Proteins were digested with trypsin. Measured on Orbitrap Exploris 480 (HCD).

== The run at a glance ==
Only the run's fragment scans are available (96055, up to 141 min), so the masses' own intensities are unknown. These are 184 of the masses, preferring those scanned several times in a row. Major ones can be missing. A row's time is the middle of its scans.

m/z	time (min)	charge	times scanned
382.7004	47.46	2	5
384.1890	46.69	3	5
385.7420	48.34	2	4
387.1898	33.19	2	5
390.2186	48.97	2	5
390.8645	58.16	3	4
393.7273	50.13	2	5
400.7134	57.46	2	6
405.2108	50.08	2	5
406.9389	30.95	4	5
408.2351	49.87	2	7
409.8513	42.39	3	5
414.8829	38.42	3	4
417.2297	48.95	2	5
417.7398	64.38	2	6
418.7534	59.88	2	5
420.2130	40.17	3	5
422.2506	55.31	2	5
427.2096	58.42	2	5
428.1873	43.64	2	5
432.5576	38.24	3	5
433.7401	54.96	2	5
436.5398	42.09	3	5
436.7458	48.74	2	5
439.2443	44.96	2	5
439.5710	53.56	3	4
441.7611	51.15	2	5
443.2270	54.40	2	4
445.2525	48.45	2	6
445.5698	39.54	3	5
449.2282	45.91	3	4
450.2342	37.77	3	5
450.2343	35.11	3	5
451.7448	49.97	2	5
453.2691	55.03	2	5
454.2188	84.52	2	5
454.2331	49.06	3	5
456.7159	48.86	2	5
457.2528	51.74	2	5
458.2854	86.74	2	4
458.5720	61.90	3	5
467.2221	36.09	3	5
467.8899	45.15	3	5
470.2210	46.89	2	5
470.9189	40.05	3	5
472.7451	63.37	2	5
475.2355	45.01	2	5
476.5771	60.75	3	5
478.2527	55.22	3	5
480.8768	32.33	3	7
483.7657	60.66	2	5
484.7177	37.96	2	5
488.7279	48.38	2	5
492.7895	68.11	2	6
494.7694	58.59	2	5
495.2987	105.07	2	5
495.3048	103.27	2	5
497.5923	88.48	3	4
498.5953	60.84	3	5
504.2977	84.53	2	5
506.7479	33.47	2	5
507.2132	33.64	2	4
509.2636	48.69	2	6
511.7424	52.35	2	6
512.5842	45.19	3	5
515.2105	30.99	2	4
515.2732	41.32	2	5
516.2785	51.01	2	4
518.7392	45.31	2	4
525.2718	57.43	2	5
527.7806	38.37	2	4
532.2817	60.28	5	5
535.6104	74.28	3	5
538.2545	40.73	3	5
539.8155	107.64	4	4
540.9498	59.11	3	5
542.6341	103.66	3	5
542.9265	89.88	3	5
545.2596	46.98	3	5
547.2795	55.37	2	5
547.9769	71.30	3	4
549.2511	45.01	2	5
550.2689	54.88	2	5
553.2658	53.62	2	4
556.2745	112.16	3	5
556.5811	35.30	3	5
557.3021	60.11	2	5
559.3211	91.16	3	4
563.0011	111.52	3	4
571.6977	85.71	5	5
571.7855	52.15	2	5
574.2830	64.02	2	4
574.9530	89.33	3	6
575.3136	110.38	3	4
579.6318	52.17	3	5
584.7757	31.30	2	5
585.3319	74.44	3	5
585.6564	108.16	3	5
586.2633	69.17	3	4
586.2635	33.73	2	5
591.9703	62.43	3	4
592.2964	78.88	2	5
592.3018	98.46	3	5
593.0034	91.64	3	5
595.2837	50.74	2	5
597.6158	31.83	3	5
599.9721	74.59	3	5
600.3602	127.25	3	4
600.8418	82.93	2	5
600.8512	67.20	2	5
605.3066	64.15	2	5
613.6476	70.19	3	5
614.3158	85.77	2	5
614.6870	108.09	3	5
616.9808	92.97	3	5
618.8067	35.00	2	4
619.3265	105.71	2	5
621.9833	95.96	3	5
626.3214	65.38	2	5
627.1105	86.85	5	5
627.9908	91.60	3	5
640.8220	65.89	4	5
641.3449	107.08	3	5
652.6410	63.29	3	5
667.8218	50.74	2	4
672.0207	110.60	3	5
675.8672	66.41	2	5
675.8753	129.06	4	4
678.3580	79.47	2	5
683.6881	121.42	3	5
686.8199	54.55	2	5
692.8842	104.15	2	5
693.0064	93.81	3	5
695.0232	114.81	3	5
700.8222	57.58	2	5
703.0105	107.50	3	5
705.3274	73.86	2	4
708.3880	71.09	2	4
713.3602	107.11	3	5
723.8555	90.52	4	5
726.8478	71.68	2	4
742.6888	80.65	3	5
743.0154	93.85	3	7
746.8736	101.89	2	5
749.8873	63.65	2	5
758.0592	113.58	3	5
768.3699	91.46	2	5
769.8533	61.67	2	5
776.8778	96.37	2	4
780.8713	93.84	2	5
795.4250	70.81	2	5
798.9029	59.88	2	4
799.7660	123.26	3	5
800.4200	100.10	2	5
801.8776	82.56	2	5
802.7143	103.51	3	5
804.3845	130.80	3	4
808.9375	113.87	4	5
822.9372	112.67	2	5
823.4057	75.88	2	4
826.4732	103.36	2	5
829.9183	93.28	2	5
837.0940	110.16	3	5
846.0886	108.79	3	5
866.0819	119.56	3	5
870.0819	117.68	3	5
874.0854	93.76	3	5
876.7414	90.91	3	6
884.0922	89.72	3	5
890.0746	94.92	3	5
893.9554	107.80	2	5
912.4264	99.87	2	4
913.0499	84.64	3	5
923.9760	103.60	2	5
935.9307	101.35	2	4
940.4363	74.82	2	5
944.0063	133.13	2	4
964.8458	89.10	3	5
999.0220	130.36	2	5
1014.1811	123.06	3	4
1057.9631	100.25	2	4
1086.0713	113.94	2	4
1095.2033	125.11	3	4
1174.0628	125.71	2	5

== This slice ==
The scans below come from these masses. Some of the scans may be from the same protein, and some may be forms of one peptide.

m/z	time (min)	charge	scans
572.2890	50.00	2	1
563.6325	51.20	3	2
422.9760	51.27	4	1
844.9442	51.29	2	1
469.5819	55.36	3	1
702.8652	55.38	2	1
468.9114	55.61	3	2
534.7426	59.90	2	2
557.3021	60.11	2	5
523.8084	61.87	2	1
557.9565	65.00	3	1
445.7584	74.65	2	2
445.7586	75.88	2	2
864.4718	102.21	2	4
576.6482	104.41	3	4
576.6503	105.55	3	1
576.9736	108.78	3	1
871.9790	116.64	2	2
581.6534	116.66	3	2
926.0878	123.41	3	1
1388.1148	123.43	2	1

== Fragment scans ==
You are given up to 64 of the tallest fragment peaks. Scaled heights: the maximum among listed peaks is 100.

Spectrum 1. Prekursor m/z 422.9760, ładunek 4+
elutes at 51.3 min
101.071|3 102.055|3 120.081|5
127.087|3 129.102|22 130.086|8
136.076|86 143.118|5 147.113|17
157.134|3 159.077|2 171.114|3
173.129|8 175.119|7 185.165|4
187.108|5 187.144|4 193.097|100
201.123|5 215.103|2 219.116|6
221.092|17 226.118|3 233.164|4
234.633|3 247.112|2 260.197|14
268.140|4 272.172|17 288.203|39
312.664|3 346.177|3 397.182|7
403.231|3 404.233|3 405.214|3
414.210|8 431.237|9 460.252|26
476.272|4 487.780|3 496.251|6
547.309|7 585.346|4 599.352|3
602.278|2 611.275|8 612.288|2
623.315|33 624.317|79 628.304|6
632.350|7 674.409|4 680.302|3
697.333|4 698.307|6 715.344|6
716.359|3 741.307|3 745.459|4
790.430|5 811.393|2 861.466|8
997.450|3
Match: QREVDSLADKASEIK
Confidence: confident, 99%
Source protein: Universal stress protein (pRL90047, Q1M8K9, Rhizobium johnstonii)
Fragment annotation:
y1-H2O: 129.102
y1: 147.113
y2: 260.197
y8(2+): 431.237
b3: 414.210
y8: 861.466
b5-NH3: 611.275
y1-NH3: 130.086
y5: 547.309
b3-NH3: 397.182
b6-NH3: 698.307
b4-NH3: 496.251
b5: 628.304
y7: 790.430
y4: 476.272
b2-NH3: 268.140
b6-H2O: 697.333
a1: 101.071
y9(2+): 487.780
b11(3+): 405.214
b9-NH3: 997.450
Imm-E: 102.055
b7-NH3: 811.393

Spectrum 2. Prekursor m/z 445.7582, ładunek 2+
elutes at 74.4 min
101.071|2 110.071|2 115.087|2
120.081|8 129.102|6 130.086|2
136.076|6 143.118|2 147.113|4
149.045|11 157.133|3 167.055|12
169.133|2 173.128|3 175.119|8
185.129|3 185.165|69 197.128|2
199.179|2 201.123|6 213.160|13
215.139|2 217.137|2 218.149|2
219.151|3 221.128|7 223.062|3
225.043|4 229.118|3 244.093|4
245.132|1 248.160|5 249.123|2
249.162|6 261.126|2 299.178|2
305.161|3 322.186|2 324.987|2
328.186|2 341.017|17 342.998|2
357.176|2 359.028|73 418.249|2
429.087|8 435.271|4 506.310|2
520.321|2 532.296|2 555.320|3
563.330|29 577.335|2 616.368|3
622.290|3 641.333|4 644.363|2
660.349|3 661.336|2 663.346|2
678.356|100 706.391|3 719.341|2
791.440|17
Match: VIDGALFR
Confidence: confident, 99%
Source protein: Universal stress protein (pRL90047, Q1M8K9, Rhizobium johnstonii)
Fragment annotation:
y6: 678.356
a2: 185.165
y5: 563.330
y7: 791.440
b2: 213.160
y1: 175.119
Imm-F: 120.081
internal ID-CO: 201.123
internal DGA: 244.093
y3: 435.271
internal AL-CO: 157.133
internal AL: 185.129
internal ID: 229.118
y6-H2O: 660.349
y2-NH3: 305.161
b3: 328.186
y6-NH3: 661.336
y4: 506.310
internal IDGA: 357.176
y2: 322.186

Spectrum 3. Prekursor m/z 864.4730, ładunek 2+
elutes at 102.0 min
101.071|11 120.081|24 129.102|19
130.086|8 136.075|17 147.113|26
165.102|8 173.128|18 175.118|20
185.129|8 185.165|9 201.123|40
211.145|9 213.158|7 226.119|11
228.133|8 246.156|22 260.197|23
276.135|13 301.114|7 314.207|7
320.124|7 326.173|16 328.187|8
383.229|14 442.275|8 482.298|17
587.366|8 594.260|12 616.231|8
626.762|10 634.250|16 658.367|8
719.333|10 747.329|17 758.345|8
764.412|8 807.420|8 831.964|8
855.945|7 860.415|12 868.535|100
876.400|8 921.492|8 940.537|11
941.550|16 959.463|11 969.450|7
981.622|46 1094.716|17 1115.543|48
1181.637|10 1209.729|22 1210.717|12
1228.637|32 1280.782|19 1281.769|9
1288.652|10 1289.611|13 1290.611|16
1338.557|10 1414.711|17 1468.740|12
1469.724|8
Match: TVLSVLGVNHFDADLK
Confidence: probable, 90%
Source protein: Universal stress protein (pRL90047, Q1M8K9, Rhizobium johnstonii)
Fragment annotation:
y10: 1115.543
b2: 201.123
y11: 1228.637
y1: 147.113
Imm-F: 120.081
y2: 260.197
y1-H2O: 129.102
a2: 173.128
b5-H2O: 482.298
b4-H2O: 383.229
b14: 1468.740
y8: 959.463
y1-NH3: 130.086
y14(2+): 764.412
b3: 314.207

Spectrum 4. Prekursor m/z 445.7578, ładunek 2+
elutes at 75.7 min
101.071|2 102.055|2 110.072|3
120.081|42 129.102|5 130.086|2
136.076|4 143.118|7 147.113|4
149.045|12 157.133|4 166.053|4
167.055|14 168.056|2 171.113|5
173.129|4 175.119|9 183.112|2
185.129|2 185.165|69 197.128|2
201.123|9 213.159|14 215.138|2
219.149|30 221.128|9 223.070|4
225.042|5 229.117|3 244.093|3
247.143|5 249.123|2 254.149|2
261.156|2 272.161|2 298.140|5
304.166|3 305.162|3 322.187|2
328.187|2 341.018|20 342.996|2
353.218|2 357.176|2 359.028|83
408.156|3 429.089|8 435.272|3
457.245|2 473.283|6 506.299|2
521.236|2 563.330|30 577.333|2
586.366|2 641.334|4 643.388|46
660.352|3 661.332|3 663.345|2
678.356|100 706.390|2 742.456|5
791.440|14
The same precursor as scan 2. The peaks in common include that scan's b2, b3, y1, y2, y3, y5, y6 and y7.
Match: VIDGALFR
Confidence: confident, 99%
Source protein: Universal stress protein (pRL90047, Q1M8K9, Rhizobium johnstonii)
Fragment annotation:
y6: 678.356
a2: 185.165
Imm-F: 120.081
y5: 563.330
b2: 213.159
y7: 791.440
internal ID-CO: 201.123
y1: 175.119
internal AL-CO: 157.133
internal DGA: 244.093
internal ID: 229.117
y2-NH3: 305.162
y3: 435.272
y6-NH3: 661.332
y6-H2O: 660.352
y2: 322.187
internal AL: 185.129
b3: 328.187
internal IDGA: 357.176
Apparently also in the isolation window: FVGIANLR (2+, m/z 445.27): b2 247.143, b3 304.166, y4 473.283, y5 586.366, y6 643.388, y7 742.456

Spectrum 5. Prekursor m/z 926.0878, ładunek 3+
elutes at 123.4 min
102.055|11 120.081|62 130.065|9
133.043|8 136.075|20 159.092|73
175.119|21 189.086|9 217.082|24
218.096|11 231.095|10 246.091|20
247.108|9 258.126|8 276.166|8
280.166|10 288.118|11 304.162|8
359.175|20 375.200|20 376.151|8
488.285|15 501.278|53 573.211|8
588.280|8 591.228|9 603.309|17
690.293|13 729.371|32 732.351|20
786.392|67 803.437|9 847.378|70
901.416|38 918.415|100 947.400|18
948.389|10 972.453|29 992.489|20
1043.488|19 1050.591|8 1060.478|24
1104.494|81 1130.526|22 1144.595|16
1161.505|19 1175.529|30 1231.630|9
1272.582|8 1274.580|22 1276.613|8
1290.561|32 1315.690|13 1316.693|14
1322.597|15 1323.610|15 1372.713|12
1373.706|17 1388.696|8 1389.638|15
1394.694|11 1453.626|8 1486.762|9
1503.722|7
Match: SEASSEVQEIYTEFAWADEDIAER selected as M+1
Confidence: confident, 99%
Source protein: Universal stress protein (pRL90047, Q1M8K9, Rhizobium johnstonii)
Fragment annotation:
y8: 918.415
y9: 1104.494
Imm-W: 159.092
y7: 847.378
Imm-F: 120.081
y10: 1175.529
b10: 1060.478
b2: 217.082
y1: 175.119
Imm-Y: 136.075
y3: 375.200
y6: 732.351
b9: 947.400
y5: 603.309
y11 isotope: 1323.610
y11: 1322.597
y4: 488.285
b7: 690.293
b3: 288.118
Imm-E: 102.055
internal TE: 231.095
b6: 591.228
a2: 189.086
b6-H2O: 573.211
y2: 304.162
b13: 1453.626

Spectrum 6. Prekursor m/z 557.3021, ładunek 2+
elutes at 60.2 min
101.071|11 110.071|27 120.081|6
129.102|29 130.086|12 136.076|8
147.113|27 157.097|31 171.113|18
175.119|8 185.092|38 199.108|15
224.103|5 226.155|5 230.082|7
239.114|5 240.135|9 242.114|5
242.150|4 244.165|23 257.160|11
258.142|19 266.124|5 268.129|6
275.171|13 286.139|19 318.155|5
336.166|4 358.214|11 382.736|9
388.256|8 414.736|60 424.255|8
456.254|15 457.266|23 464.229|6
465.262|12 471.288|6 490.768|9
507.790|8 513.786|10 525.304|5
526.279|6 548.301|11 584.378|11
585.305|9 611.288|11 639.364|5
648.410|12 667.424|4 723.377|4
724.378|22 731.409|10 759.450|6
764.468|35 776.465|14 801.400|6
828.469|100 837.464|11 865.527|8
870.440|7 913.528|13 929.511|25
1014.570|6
Match: SPTPM(ox)LINPK
Confidence: confident, 99%
Source protein: Universal stress protein (pRL90047, Q1M8K9, Rhizobium johnstonii)
Fragment annotation:
y7: 828.469
y7(2+): 414.736
b2: 185.092
y7-CH4SO: 764.468
a2: 157.097
y1-H2O: 129.102
y1: 147.113
y8: 929.511
y2: 244.165
b3: 286.139
a3: 258.142
internal PT-CO: 171.113
internal PT: 199.108
y8-H2O(2+): 456.254
y8(2+): 465.262
y1-NH3: 130.086
y3: 358.214
precursor-H2O(2+): 548.301
y5: 584.378
y9(2+): 513.786
y6: 731.409
y7-CH4SO(2+): 382.736
internal PM(ox)LIN: 585.305
b8: 870.440
y4: 471.288
b3-H2O: 268.129
precursor-CH4SO(2+): 525.304
y2-H2O: 226.155

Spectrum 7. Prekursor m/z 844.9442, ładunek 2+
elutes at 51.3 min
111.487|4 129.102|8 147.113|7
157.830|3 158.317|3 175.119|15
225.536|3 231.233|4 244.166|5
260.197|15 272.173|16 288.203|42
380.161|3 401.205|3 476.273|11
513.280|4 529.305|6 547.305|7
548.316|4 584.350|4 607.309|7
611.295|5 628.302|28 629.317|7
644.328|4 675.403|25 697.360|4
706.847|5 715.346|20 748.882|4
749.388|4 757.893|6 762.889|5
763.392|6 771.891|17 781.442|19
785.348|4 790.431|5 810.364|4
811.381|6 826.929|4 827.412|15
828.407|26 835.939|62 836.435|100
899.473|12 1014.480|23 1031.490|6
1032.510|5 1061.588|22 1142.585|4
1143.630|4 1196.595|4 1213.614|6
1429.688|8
Same neutral mass as scan 1, at another charge and at about the same time. Shared peaks include that scan's b5, y1, y2, y4, y5 and y7.
Match: QREVDSLADKASEIK
Confidence: confident, 99%
Source protein: Universal stress protein (pRL90047, Q1M8K9, Rhizobium johnstonii)
Fragment annotation:
precursor-NH3(2+): 836.435
precursor-H2O(2+): 835.939
b5: 628.302
b7: 828.407
y6: 675.403
b9: 1014.480
y10: 1061.588
b6: 715.346
b14(2+): 771.891
y2: 260.197
b8: 899.473
y4: 476.273
y1-H2O: 129.102
b13: 1429.688
y5: 547.305
b11(2+): 607.309
y1: 147.113
b7-NH3: 811.381
b14-NH3(2+): 763.392
y5-H2O: 529.305
b11: 1213.614
b13-NH3(2+): 706.847
b14-H2O(2+): 762.889
y7: 790.431
b4: 513.280
b10: 1142.585
b11-NH3: 1196.595
internal ASEI: 401.205

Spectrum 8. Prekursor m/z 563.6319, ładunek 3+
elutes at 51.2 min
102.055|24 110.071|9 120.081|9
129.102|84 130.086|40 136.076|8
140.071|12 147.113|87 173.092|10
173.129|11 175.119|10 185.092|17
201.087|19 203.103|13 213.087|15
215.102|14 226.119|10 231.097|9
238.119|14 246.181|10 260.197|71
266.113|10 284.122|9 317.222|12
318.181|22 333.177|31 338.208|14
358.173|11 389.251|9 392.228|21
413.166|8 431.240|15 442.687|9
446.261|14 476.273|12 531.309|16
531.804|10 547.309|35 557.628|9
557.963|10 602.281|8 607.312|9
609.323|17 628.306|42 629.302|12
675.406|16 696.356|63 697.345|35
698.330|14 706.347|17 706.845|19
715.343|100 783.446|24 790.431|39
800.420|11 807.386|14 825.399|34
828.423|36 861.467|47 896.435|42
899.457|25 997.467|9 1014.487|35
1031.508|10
Same neutral mass as scan 7, at another charge and at about the same time. The peaks in common include that scan's b9, b11(2+), y1, y2, y4, y5, y6 and y7.
Match: QREVDSLADKASEIK
Confidence: confident, 99%
Source protein: Universal stress protein (pRL90047, Q1M8K9, Rhizobium johnstonii)
Fragment annotation:
b6: 715.343
y1: 147.113
y1-H2O: 129.102
y2: 260.197
y8: 861.467
b5: 628.306
y1-NH3: 130.086
y7: 790.431
b7: 828.423
y5: 547.309
b9: 1014.487
b8: 899.457
Imm-E: 102.055
b13-NH3(2+): 706.845
b13-H2O(2+): 706.347
y6: 675.406
y8(2+): 431.240
internal VD: 215.102
y6(2+): 338.208
y4: 476.273
b6(2+): 358.173
precursor-NH3(3+): 557.963
b9-NH3: 997.467
precursor-H2O(3+): 557.628
b11(2+): 607.312
Apparently also in the isolation window: ETAESYLGEK (2+, m/z 563.77): b2 231.097, y3 333.177, y4 446.261, y5 609.323, y6 696.356, y7 825.399, y8 896.435

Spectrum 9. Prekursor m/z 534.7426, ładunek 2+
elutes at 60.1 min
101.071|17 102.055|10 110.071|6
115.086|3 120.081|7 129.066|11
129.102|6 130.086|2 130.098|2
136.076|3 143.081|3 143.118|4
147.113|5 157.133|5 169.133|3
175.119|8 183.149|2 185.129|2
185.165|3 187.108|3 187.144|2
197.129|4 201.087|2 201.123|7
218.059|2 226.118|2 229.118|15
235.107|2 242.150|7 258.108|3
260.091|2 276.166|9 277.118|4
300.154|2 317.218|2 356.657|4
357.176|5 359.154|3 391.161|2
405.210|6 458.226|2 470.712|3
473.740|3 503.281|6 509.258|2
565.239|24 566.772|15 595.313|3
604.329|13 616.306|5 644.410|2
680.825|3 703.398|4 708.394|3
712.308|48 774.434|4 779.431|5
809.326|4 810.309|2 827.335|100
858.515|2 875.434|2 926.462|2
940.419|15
Match: GAIDFC(cam)ETR
Confidence: confident, 99%
Source protein: Universal stress protein (pRL90047, Q1M8K9, Rhizobium johnstonii)
Fragment annotation:
y6: 827.335
y5: 712.308
y4: 565.239
a2: 101.071
y7: 940.419
internal ID: 229.118
b2: 129.066
Imm-E: 102.055
y2: 276.166
y1: 175.119
b3: 242.150
Imm-F: 120.081
internal ID-CO: 201.123
y3: 405.210
b4: 357.176
internal AI-CO: 157.133
y6-H2O: 809.326
y5(2+): 356.657
y7(2+): 470.712
y6-NH3: 810.309
internal AI: 185.129
internal AID: 300.154
Apparently also in the isolation window: GGKRPSYEAADVEAVTGEAVK (4+, m/z 534.27): y1 147.113, y3 317.218, y5 503.281, y6 604.329, y7 703.398, y8 774.434, b8 875.434

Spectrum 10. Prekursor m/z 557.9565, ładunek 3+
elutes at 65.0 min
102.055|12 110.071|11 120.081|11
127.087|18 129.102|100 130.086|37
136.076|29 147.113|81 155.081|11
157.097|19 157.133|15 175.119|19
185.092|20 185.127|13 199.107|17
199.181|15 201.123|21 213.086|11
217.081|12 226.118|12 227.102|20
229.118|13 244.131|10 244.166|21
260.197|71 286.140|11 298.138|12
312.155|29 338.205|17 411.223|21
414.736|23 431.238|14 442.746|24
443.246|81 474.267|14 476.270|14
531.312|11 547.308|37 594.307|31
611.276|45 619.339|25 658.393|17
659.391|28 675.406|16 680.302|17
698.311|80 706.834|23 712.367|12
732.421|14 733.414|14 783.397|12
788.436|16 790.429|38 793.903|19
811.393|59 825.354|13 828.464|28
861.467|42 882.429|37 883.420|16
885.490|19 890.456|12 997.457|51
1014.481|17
Relative to scan 7, the neutral mass is about 17.03 Da lighter. Recurring here: scan 7's y1, y2, y4, y5, y6 and y7. Moved by the same mass: that scan's b5 to 611.276, b6 to 698.311, b7 to 811.393, b8 to 882.429, b9 to 997.457.
Match: (pyro)-QREVDSLADKASEIK
Confidence: confident, 99%
Source protein: Universal stress protein (pRL90047, Q1M8K9, Rhizobium johnstonii)
Fragment annotation:
y1-H2O: 129.102
y1: 147.113
b6: 698.311
y2: 260.197
b7: 811.393
b9: 997.457
b5: 611.276
y8: 861.467
y7: 790.429
y1-NH3: 130.086
y5: 547.308
b8: 882.429
b13(2+): 706.834
internal SL: 201.123
y6(2+): 338.205
b6-H2O: 680.302
y6: 675.406
internal LA-CO: 157.133
y8(2+): 431.238
y4: 476.270
internal LA: 185.127
internal EV: 229.118
internal SE: 217.081
Imm-E: 102.055
a7: 783.397
internal DK: 244.131

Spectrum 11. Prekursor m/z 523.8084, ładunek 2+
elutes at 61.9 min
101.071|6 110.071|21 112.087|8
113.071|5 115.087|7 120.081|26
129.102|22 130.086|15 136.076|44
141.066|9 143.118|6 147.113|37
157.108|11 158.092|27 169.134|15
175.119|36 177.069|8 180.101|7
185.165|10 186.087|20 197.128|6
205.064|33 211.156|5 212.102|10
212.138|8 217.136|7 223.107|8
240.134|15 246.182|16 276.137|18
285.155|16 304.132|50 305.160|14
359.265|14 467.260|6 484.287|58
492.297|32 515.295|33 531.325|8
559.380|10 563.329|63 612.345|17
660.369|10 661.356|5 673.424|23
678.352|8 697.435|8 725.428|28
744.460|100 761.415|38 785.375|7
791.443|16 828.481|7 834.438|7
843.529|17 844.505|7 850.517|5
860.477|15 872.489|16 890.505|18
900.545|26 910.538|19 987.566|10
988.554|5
Compared with scan 2, the neutral mass is about 156.10 Da heavier. Shared peaks include that scan's y1, y5, y6 and y7. Moved by the same mass: scan 2's b3 to 484.287 (b4 here).
Match: RVIDGALFR
Confidence: confident, 99%
Source protein: Universal stress protein (pRL90047, Q1M8K9, Rhizobium johnstonii)
Fragment annotation:
y5: 563.329
b4: 484.287
y1: 175.119
precursor-NH3(2+): 515.295
b7: 725.428
y1-NH3: 158.092
Imm-F: 120.081
y8: 890.505
b6: 612.345
b8: 872.489
y7: 791.443
y2-NH3: 305.160
y1-H2O: 157.108
a7: 697.435
Imm-R-NH3: 112.087
y6: 678.352
a8: 844.505
b4-NH3: 467.260
Apparently also in the isolation window: M(ox)GVANSILVK (2+, m/z 524.30): y1 147.113, b2 205.064, y2 246.182, b3 304.132, y3 359.265, y5 559.380, y6 673.424, y7 744.460, y8 843.529, y9 900.545

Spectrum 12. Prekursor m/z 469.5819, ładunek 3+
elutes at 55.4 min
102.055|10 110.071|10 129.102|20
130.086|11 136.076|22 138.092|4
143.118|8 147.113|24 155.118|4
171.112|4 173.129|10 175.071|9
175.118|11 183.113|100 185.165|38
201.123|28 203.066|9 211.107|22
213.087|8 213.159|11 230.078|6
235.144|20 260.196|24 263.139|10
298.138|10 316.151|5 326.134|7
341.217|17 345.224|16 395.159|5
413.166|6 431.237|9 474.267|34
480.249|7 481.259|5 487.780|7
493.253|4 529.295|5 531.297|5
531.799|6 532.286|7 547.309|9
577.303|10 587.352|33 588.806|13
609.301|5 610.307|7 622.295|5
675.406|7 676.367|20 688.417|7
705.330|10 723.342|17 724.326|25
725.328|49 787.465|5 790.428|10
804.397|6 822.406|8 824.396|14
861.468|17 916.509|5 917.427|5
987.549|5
Match: EVDSLADKASEIK selected as M+2
Confidence: confident, 99%
Source protein: Universal stress protein (pRL90047, Q1M8K9, Rhizobium johnstonii)
Fragment annotation:
a2: 201.123
y2: 260.196
y1: 147.113
b2-H2O: 211.107
y1-H2O: 129.102
y8: 861.468
y11(2+): 588.806
y1-NH3: 130.086
y7: 790.428
a1: 102.055
y5: 547.309
y8(2+): 431.237
y6: 675.406
b3-H2O: 326.134
y9(2+): 487.780
y10(2+) isotope: 531.799
b4-H2O: 413.166
y10(2+): 531.297
a3: 316.151
y5-H2O: 529.295

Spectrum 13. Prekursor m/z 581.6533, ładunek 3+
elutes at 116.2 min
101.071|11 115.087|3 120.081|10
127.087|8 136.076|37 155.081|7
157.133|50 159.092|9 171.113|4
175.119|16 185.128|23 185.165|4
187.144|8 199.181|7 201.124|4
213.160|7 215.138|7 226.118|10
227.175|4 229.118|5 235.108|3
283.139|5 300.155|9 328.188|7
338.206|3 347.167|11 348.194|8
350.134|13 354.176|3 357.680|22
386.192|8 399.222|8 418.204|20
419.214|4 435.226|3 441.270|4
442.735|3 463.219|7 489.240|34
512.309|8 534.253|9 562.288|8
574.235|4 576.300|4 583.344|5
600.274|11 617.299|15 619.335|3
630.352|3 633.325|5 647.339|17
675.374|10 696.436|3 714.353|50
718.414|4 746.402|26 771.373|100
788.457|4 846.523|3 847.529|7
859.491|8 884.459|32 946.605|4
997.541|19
Match: ALYADLVLIGPQAAGDR
Confidence: confident, 99%
Source protein: Universal stress protein (pRL90047, Q1M8K9, Rhizobium johnstonii)
Fragment annotation:
y8: 771.373
a2: 157.133
y7: 714.353
Imm-Y: 136.076
y5: 489.240
y9: 884.459
b7: 746.402
b2: 185.128
y7(2+): 357.680
y4: 418.204
y10: 997.541
b6: 647.339
y1: 175.119
y6: 617.299
internal YAD: 350.134
Imm-Q: 101.071
y6-NH3: 600.274
y3: 347.167
internal PQ: 226.118
b5: 534.253
internal ADL: 300.155
b8: 859.491
y8(2+): 386.192
internal GP-CO: 127.087
internal ADLV: 399.222
b3: 348.194
internal LYAD: 463.219
internal LI-CO: 199.181
internal LV: 213.160
internal GP: 155.081
internal DLV: 328.188
internal GPQ: 283.139
internal DL: 229.118
internal DL-CO: 201.124
a7: 718.414
internal IG: 171.113
internal LV-CO: 185.165
internal DLVL: 441.270
internal LI: 227.175
y9(2+): 442.735
internal YA: 235.108
internal GPQA: 354.176

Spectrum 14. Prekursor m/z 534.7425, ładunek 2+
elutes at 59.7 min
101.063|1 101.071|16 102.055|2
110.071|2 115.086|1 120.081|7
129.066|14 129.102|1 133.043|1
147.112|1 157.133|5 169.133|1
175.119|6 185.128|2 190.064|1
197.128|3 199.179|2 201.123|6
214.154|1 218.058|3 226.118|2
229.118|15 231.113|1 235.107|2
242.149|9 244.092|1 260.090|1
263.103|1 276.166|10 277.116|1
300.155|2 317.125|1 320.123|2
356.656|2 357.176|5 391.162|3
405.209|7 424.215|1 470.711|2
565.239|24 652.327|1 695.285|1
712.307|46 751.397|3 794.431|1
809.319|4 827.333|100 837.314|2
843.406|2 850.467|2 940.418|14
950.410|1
The same precursor as scan 9 and at about the same time. Shared peaks include scan 9's y2, y3, y4, y5, y5(2+), y6, y7 and y7(2+).
Match: GAIDFC(cam)ETR
Confidence: confident, 99%
Source protein: Universal stress protein (pRL90047, Q1M8K9, Rhizobium johnstonii)
Fragment annotation:
y6: 827.333
y5: 712.307
y4: 565.239
a2: 101.071
internal ID: 229.118
y7: 940.418
b2: 129.066
y2: 276.166
b3: 242.149
Imm-F: 120.081
y3: 405.209
y1: 175.119
internal ID-CO: 201.123
b4: 357.176
internal AI-CO: 157.133
y6-H2O: 809.319
internal DF-CO: 235.107
y5(2+): 356.656
y7(2+): 470.711
internal AID: 300.155
internal AI: 185.128
Imm-E: 102.055
a3: 214.154
Imm-C(cam): 133.043
internal DF: 263.103
y5-NH3: 695.285
Apparently also in the isolation window: GC(cam)VVIDGYGK (2+, m/z 534.26): y1 147.112, b2 218.058, b3 317.125, y4 424.215, y6 652.327, y7 751.397, y8 850.467

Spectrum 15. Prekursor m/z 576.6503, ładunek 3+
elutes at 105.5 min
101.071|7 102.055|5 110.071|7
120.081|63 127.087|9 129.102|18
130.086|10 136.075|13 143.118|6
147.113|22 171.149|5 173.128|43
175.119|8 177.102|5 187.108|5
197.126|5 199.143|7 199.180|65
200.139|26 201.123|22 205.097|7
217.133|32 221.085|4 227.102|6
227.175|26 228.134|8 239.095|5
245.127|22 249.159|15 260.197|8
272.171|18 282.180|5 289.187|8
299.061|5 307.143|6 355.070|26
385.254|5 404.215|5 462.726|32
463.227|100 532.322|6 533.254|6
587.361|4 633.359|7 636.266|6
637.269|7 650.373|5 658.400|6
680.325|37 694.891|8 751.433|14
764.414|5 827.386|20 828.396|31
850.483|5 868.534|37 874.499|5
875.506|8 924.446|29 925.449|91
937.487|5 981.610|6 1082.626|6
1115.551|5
The same neutral mass as scan 3, in a different charge state, but 4 min later. The peaks in common include scan 3's b2, y1, y2, y10 and y14(2+).
Match: TVLSVLGVNHFDADLK
Confidence: probable, 90%
Source protein: Universal stress protein (pRL90047, Q1M8K9, Rhizobium johnstonii)
Fragment annotation:
Imm-F: 120.081
a2: 173.128
y7-NH3: 828.396
b2: 201.123
y1: 147.113
y1-H2O: 129.102
y1-NH3: 130.086
y2: 260.197
Imm-H: 110.071
y10: 1115.551
y14(2+): 764.414
Apparently also in the isolation window: LLPFFEDAAK (2+, m/z 575.81): b2 227.175, y3 289.187, y4 404.215, y5 533.254, y6 680.325, y8 924.446

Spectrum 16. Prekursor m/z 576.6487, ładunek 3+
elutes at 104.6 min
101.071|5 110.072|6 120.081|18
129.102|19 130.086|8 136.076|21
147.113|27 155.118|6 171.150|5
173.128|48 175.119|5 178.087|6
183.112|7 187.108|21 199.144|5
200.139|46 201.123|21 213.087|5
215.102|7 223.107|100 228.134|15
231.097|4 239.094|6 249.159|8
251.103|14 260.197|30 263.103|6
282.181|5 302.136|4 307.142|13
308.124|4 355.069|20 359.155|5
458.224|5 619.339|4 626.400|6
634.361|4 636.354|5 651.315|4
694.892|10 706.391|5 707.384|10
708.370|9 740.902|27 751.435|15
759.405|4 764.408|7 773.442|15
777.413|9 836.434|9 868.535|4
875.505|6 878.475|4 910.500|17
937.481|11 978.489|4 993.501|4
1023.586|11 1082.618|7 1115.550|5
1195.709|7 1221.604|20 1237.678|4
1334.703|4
Same precursor as scan 15. Shared peaks include that scan's b2, y1, y2, y10 and y14(2+).
Match: TVLSVLGVNHFDADLK
Confidence: probable, 90%
Source protein: Universal stress protein (pRL90047, Q1M8K9, Rhizobium johnstonii)
Fragment annotation:
a2: 173.128
y2: 260.197
y1: 147.113
b2: 201.123
y1-H2O: 129.102
Imm-F: 120.081
y1-NH3: 130.086
b2-H2O: 183.112
y14(2+): 764.408
Imm-H: 110.072
y10: 1115.550
Apparently also in the isolation window: SYGSVDVLHGIDLDIK (3+, m/z 577.64): b2 251.103, b3 308.124, y7 773.442, y8 910.500, y9 1023.586, y11 1237.678

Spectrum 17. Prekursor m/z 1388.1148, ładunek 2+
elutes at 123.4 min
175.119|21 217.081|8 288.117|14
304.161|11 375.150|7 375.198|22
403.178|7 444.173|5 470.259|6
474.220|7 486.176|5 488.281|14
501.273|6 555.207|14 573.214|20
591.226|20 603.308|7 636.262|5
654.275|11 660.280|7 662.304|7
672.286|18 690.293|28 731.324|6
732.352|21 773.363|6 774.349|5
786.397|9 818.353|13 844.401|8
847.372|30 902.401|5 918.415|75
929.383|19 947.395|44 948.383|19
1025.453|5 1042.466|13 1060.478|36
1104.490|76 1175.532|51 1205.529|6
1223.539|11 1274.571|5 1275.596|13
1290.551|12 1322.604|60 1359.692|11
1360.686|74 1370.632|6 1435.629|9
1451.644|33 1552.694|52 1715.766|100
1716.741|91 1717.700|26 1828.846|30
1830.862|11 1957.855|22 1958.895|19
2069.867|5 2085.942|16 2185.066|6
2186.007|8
Match: SEASSEVQEIYTEFAWADEDIAER
Confidence: confident, 99%
Source protein: Universal stress protein (pRL90047, Q1M8K9, Rhizobium johnstonii)
Fragment annotation:
y14: 1715.766
y9: 1104.490
y8: 918.415
y11: 1322.604
y13: 1552.694
y10: 1175.532
b9: 947.395
b10: 1060.478
y12: 1451.644
y7: 847.372
y15: 1828.846
b7: 690.293
y3: 375.198
y1: 175.119
y6: 732.352
b6: 591.226
b6-H2O: 573.214
b9-H2O: 929.383
b7-H2O: 672.286
y17: 2085.942
y4: 488.281
b3: 288.117
b10-H2O: 1042.466
b8: 818.353
b11: 1223.539
y2: 304.161
b13-H2O: 1435.629
b2: 217.081
b4: 375.150
y5: 603.308
internal SSEV: 403.178
b11-H2O: 1205.529
internal VQEI: 470.259
b5-H2O: 444.173

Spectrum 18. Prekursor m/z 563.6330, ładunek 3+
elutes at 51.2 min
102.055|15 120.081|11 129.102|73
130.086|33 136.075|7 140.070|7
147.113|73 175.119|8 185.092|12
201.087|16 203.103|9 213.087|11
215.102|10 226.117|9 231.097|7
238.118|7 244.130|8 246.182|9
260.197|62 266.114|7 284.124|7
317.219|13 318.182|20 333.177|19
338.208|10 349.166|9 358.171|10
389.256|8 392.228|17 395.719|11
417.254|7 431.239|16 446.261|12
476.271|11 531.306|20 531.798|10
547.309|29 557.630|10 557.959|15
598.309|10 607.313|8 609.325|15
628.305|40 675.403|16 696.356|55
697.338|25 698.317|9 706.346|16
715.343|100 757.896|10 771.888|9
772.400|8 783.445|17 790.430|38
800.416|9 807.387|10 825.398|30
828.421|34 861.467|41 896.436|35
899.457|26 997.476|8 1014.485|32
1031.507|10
Same neutral mass as scan 1, at another charge and at about the same time. Recurring here: scan 1's b5, y1, y2, y4, y5, y7, y8 and y8(2+).
Match: QREVDSLADKASEIK
Confidence: confident, 99%
Source protein: Universal stress protein (pRL90047, Q1M8K9, Rhizobium johnstonii)
Fragment annotation:
b6: 715.343
y1-H2O: 129.102
y1: 147.113
y2: 260.197
y8: 861.467
b5: 628.305
y7: 790.430
b7: 828.421
y1-NH3: 130.086
b9: 1014.485
y5: 547.309
b8: 899.457
b13-H2O(2+): 706.346
y6: 675.403
y8(2+): 431.239
precursor-NH3(3+): 557.959
Imm-E: 102.055
y4: 476.271
y7(2+): 395.719
y6(2+): 338.208
b6(2+): 358.171
internal VD: 215.102
precursor-H2O(3+): 557.630
b11-H2O(2+): 598.309
b14(2+): 771.888
b6-H2O(2+): 349.166
b6-NH3: 698.317
internal DK: 244.130
y14-NH3(2+): 772.400
b11(2+): 607.313
Apparently also in the isolation window: ETAESYLGEK (2+, m/z 563.77): b2 231.097, y3 333.177, y4 446.261, y5 609.325, y6 696.356, y7 825.398, y8 896.436

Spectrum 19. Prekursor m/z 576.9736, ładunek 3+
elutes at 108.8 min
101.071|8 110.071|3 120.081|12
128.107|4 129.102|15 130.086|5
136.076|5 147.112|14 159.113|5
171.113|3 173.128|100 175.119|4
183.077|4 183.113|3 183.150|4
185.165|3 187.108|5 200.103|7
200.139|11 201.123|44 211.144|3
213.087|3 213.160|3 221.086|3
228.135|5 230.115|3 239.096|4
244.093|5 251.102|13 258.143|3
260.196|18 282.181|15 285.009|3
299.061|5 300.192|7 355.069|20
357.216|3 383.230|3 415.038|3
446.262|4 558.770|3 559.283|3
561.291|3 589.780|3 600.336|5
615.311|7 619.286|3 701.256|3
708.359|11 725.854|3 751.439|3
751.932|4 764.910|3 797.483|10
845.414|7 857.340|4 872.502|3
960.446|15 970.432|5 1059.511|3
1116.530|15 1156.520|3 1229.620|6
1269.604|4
Against scan 3, the neutral mass is about 0.97 Da heavier. Shared peaks include that scan's b2, y1 and y2. Moved by the same mass, divided by the ion's charge: that scan's y8 to 960.446, y10 to 1116.530, y11 to 1229.620, y14(2+) to 764.910.
Match: TVLSVLGVN(deam)HFDADLK
Confidence: confident, 99%
Source protein: Universal stress protein (pRL90047, Q1M8K9, Rhizobium johnstonii)
Fragment annotation:
a2: 173.128
b2: 201.123
y2: 260.196
y1-H2O: 129.102
y10: 1116.530
y8: 960.446
internal VLS-H2O: 282.181
y1: 147.112
Imm-F: 120.081
y6: 708.359
internal VLS: 300.192
y11(2+): 615.311
y7: 845.414
y11: 1229.620
internal SV: 187.108
internal SV-CO: 159.113
y1-NH3: 130.086
y4: 446.262
y9: 1059.511
y14(2+): 764.910
y10(2+): 558.770
internal VL-CO: 185.165
internal VL: 213.160
internal LG: 171.113
y5: 561.291
y3-H2O: 357.216
b4-H2O: 383.230
b2-H2O: 183.113
Imm-H: 110.071

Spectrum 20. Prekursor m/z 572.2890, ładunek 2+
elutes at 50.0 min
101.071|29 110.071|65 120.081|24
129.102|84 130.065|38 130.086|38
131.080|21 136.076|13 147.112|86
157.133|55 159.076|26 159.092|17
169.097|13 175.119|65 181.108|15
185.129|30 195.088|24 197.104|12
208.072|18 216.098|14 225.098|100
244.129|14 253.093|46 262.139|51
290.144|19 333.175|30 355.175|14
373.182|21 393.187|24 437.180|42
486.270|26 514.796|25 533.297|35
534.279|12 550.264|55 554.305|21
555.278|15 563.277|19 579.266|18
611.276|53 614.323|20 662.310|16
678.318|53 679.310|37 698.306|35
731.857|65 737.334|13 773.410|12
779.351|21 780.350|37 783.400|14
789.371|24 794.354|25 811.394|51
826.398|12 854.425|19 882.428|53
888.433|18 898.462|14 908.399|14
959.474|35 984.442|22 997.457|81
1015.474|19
Compared with scan 10, the neutral mass is about 528.28 Da lighter. Recurring here: that scan's b5, b6, b7, b8, b9 and y1. Shifted by that mass: that scan's y7 to 262.139 (y2 here), y8 to 333.175 (y3 here).
Match: (pyro)-QREVDSLADK
Confidence: confident, 99%
Source protein: Universal stress protein (pRL90047, Q1M8K9, Rhizobium johnstonii)
Fragment annotation:
y1: 147.112
y1-H2O: 129.102
b9: 997.457
b8: 882.428
b5: 611.276
b7: 811.394
y2: 262.139
y1-NH3: 130.086
b6: 698.306
y5: 533.297
y3: 333.175
Imm-Q: 101.071
precursor-H2O(2+): 563.277
y2-H2O: 244.129
a7: 783.400
Apparently also in the isolation window: SHPAWTGGNQQLM(ox)DR (3+, m/z 571.93): y1 175.119, b2 225.098, y2 290.144, b4 393.187, y3 437.180, y4 550.264, b5 579.266, y5 678.318, b7 737.334, b8 794.354, b9 908.399

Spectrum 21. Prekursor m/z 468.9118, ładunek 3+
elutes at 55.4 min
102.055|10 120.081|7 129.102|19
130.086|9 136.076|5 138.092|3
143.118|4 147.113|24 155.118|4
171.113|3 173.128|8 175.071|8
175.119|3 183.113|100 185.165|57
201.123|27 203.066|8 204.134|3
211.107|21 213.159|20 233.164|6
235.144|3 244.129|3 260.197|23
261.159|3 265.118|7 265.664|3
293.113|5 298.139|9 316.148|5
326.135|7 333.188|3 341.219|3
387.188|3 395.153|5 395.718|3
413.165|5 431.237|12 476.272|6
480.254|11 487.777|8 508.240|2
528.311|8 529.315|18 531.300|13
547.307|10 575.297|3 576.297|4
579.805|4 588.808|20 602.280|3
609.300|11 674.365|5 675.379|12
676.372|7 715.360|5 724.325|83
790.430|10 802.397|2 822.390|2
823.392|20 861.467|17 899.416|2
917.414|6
Compared with scan 7, this peptide measures about 284.16 Da lighter. Recurring here: scan 7's y1, y2, y4, y5 and y7.
Match: EVDSLADKASEIK
Confidence: confident, 99%
Source protein: Universal stress protein (pRL90047, Q1M8K9, Rhizobium johnstonii)
Fragment annotation:
a2: 201.123
y1: 147.113
y2: 260.197
b2-H2O: 211.107
y11(2+): 588.808
y1-H2O: 129.102
y8: 861.467
y10(2+): 531.300
y8(2+): 431.237
y7: 790.430
a1: 102.055
y5: 547.307
y1-NH3: 130.086
y9(2+): 487.777
b3-H2O: 326.135
y4: 476.272
a3: 316.148
b4-H2O: 413.165
y11-H2O(2+): 579.805
y7(2+): 395.718
internal DSLA: 387.188

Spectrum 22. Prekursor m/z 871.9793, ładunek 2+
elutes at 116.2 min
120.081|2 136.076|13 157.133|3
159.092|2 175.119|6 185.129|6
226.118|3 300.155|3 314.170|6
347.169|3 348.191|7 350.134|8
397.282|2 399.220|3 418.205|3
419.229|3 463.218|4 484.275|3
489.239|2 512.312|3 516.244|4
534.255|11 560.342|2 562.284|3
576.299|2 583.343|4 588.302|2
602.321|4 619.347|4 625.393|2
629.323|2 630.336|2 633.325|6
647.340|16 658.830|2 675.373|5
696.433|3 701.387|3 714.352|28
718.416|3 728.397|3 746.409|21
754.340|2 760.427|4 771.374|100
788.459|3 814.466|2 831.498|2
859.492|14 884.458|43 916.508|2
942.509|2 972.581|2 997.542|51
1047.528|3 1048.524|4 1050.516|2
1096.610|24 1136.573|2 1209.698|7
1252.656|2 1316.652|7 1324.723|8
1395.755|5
The same neutral mass as scan 13, in a different charge state and at about the same time. The peaks in common include scan 13's y1, y3, y4, y5, y7, y8, y9 and y10.
Match: ALYADLVLIGPQAAGDR
Confidence: confident, 99%
Source protein: Universal stress protein (pRL90047, Q1M8K9, Rhizobium johnstonii)
Fragment annotation:
y8: 771.374
y10: 997.542
y9: 884.458
y7: 714.352
y11: 1096.610
b7: 746.409
b6: 647.340
b8: 859.492
Imm-Y: 136.076
b5: 534.255
y13: 1324.723
internal YAD: 350.134
b3: 348.191
y12: 1209.698
b2: 185.129
y1: 175.119
y14: 1395.755
internal LYAD: 463.218
a6: 619.347
b5-H2O: 516.244
a7: 718.416
b4: 419.229
a2: 157.133
internal PQ: 226.118
internal ADL: 300.155
y4: 418.205
b7-H2O: 728.397
y3: 347.169
b9: 972.581
y5: 489.239
b6-H2O: 629.323
a8: 831.498

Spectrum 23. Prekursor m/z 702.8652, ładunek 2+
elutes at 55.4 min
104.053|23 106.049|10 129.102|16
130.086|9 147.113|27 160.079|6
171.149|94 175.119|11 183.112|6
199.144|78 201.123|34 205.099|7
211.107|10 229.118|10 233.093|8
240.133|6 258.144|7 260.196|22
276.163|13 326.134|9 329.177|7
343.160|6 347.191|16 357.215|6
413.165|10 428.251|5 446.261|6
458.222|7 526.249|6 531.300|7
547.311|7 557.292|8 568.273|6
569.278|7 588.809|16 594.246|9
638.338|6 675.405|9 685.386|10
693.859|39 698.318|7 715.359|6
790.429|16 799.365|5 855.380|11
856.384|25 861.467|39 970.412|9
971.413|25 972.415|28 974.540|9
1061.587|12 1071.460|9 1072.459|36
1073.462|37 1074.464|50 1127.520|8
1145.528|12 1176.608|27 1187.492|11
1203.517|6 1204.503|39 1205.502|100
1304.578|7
The same neutral mass as scan 21, at another charge and at about the same time. The peaks in common include that scan's y1, y2, y5, y7, y8, y10(2+) and y11(2+).
Match: EVDSLADKASEIK
Confidence: confident, 99%
Source protein: Universal stress protein (pRL90047, Q1M8K9, Rhizobium johnstonii)
Fragment annotation:
y8: 861.467
precursor-H2O(2+): 693.859
a2: 201.123
y11: 1176.608
y1: 147.113
y2: 260.196
y1-H2O: 129.102
y11(2+): 588.809
y7: 790.429
y10: 1061.587
b11: 1145.528
b4-H2O: 413.165
b2-H2O: 211.107
b2: 229.118
y6: 675.405
b3-H2O: 326.134
y1-NH3: 130.086
y9: 974.540
b11-H2O: 1127.520
y10(2+): 531.300
y5: 547.311
b5-H2O: 526.249
y12(2+): 638.338
internal LADK: 428.251

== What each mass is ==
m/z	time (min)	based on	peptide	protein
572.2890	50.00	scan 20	(pyro)-QREVDSLADK	Universal stress protein (Q1M8K9)
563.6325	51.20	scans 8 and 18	QREVDSLADKASEIK	Universal stress protein (Q1M8K9)
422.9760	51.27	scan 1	QREVDSLADKASEIK	Universal stress protein (Q1M8K9)
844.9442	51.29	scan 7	QREVDSLADKASEIK	Universal stress protein (Q1M8K9)
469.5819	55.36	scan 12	EVDSLADKASEIK selected as M+2	Universal stress protein (Q1M8K9)
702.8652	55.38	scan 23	EVDSLADKASEIK	Universal stress protein (Q1M8K9)
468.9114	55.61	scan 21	EVDSLADKASEIK	Universal stress protein (Q1M8K9)
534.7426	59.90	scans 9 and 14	GAIDFC(cam)ETR	Universal stress protein (Q1M8K9)
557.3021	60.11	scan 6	SPTPM(ox)LINPK	Universal stress protein (Q1M8K9)
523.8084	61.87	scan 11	RVIDGALFR	Universal stress protein (Q1M8K9)
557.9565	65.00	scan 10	(pyro)-QREVDSLADKASEIK	Universal stress protein (Q1M8K9)
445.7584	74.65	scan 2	VIDGALFR	Universal stress protein (Q1M8K9)
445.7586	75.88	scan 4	VIDGALFR	Universal stress protein (Q1M8K9)
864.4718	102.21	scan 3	TVLSVLGVNHFDADLK	Universal stress protein (Q1M8K9)
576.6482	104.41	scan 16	TVLSVLGVNHFDADLK	Universal stress protein (Q1M8K9)
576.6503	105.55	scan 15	TVLSVLGVNHFDADLK	Universal stress protein (Q1M8K9)
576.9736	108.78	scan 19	TVLSVLGVN(deam)HFDADLK	Universal stress protein (Q1M8K9)
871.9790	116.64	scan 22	ALYADLVLIGPQAAGDR	Universal stress protein (Q1M8K9)
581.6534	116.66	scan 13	ALYADLVLIGPQAAGDR	Universal stress protein (Q1M8K9)
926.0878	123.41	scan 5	SEASSEVQEIYTEFAWADEDIAER selected as M+1	Universal stress protein (Q1M8K9)
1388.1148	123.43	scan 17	SEASSEVQEIYTEFAWADEDIAER	Universal stress protein (Q1M8K9)

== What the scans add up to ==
- Scans 1, 2, 3, 4, 5, 6, 7, 8, 9, 10, 11, 12, 13, 14, 15, 16, 17, 18, 19, 20, 21, 22 and 23: 10 peptides of Universal stress protein (pRL90047, Q1M8K9, Rhizobium johnstonii). These scans cover residues 5-29, 61-75, 81-121 and 126-144 of its 277 residues.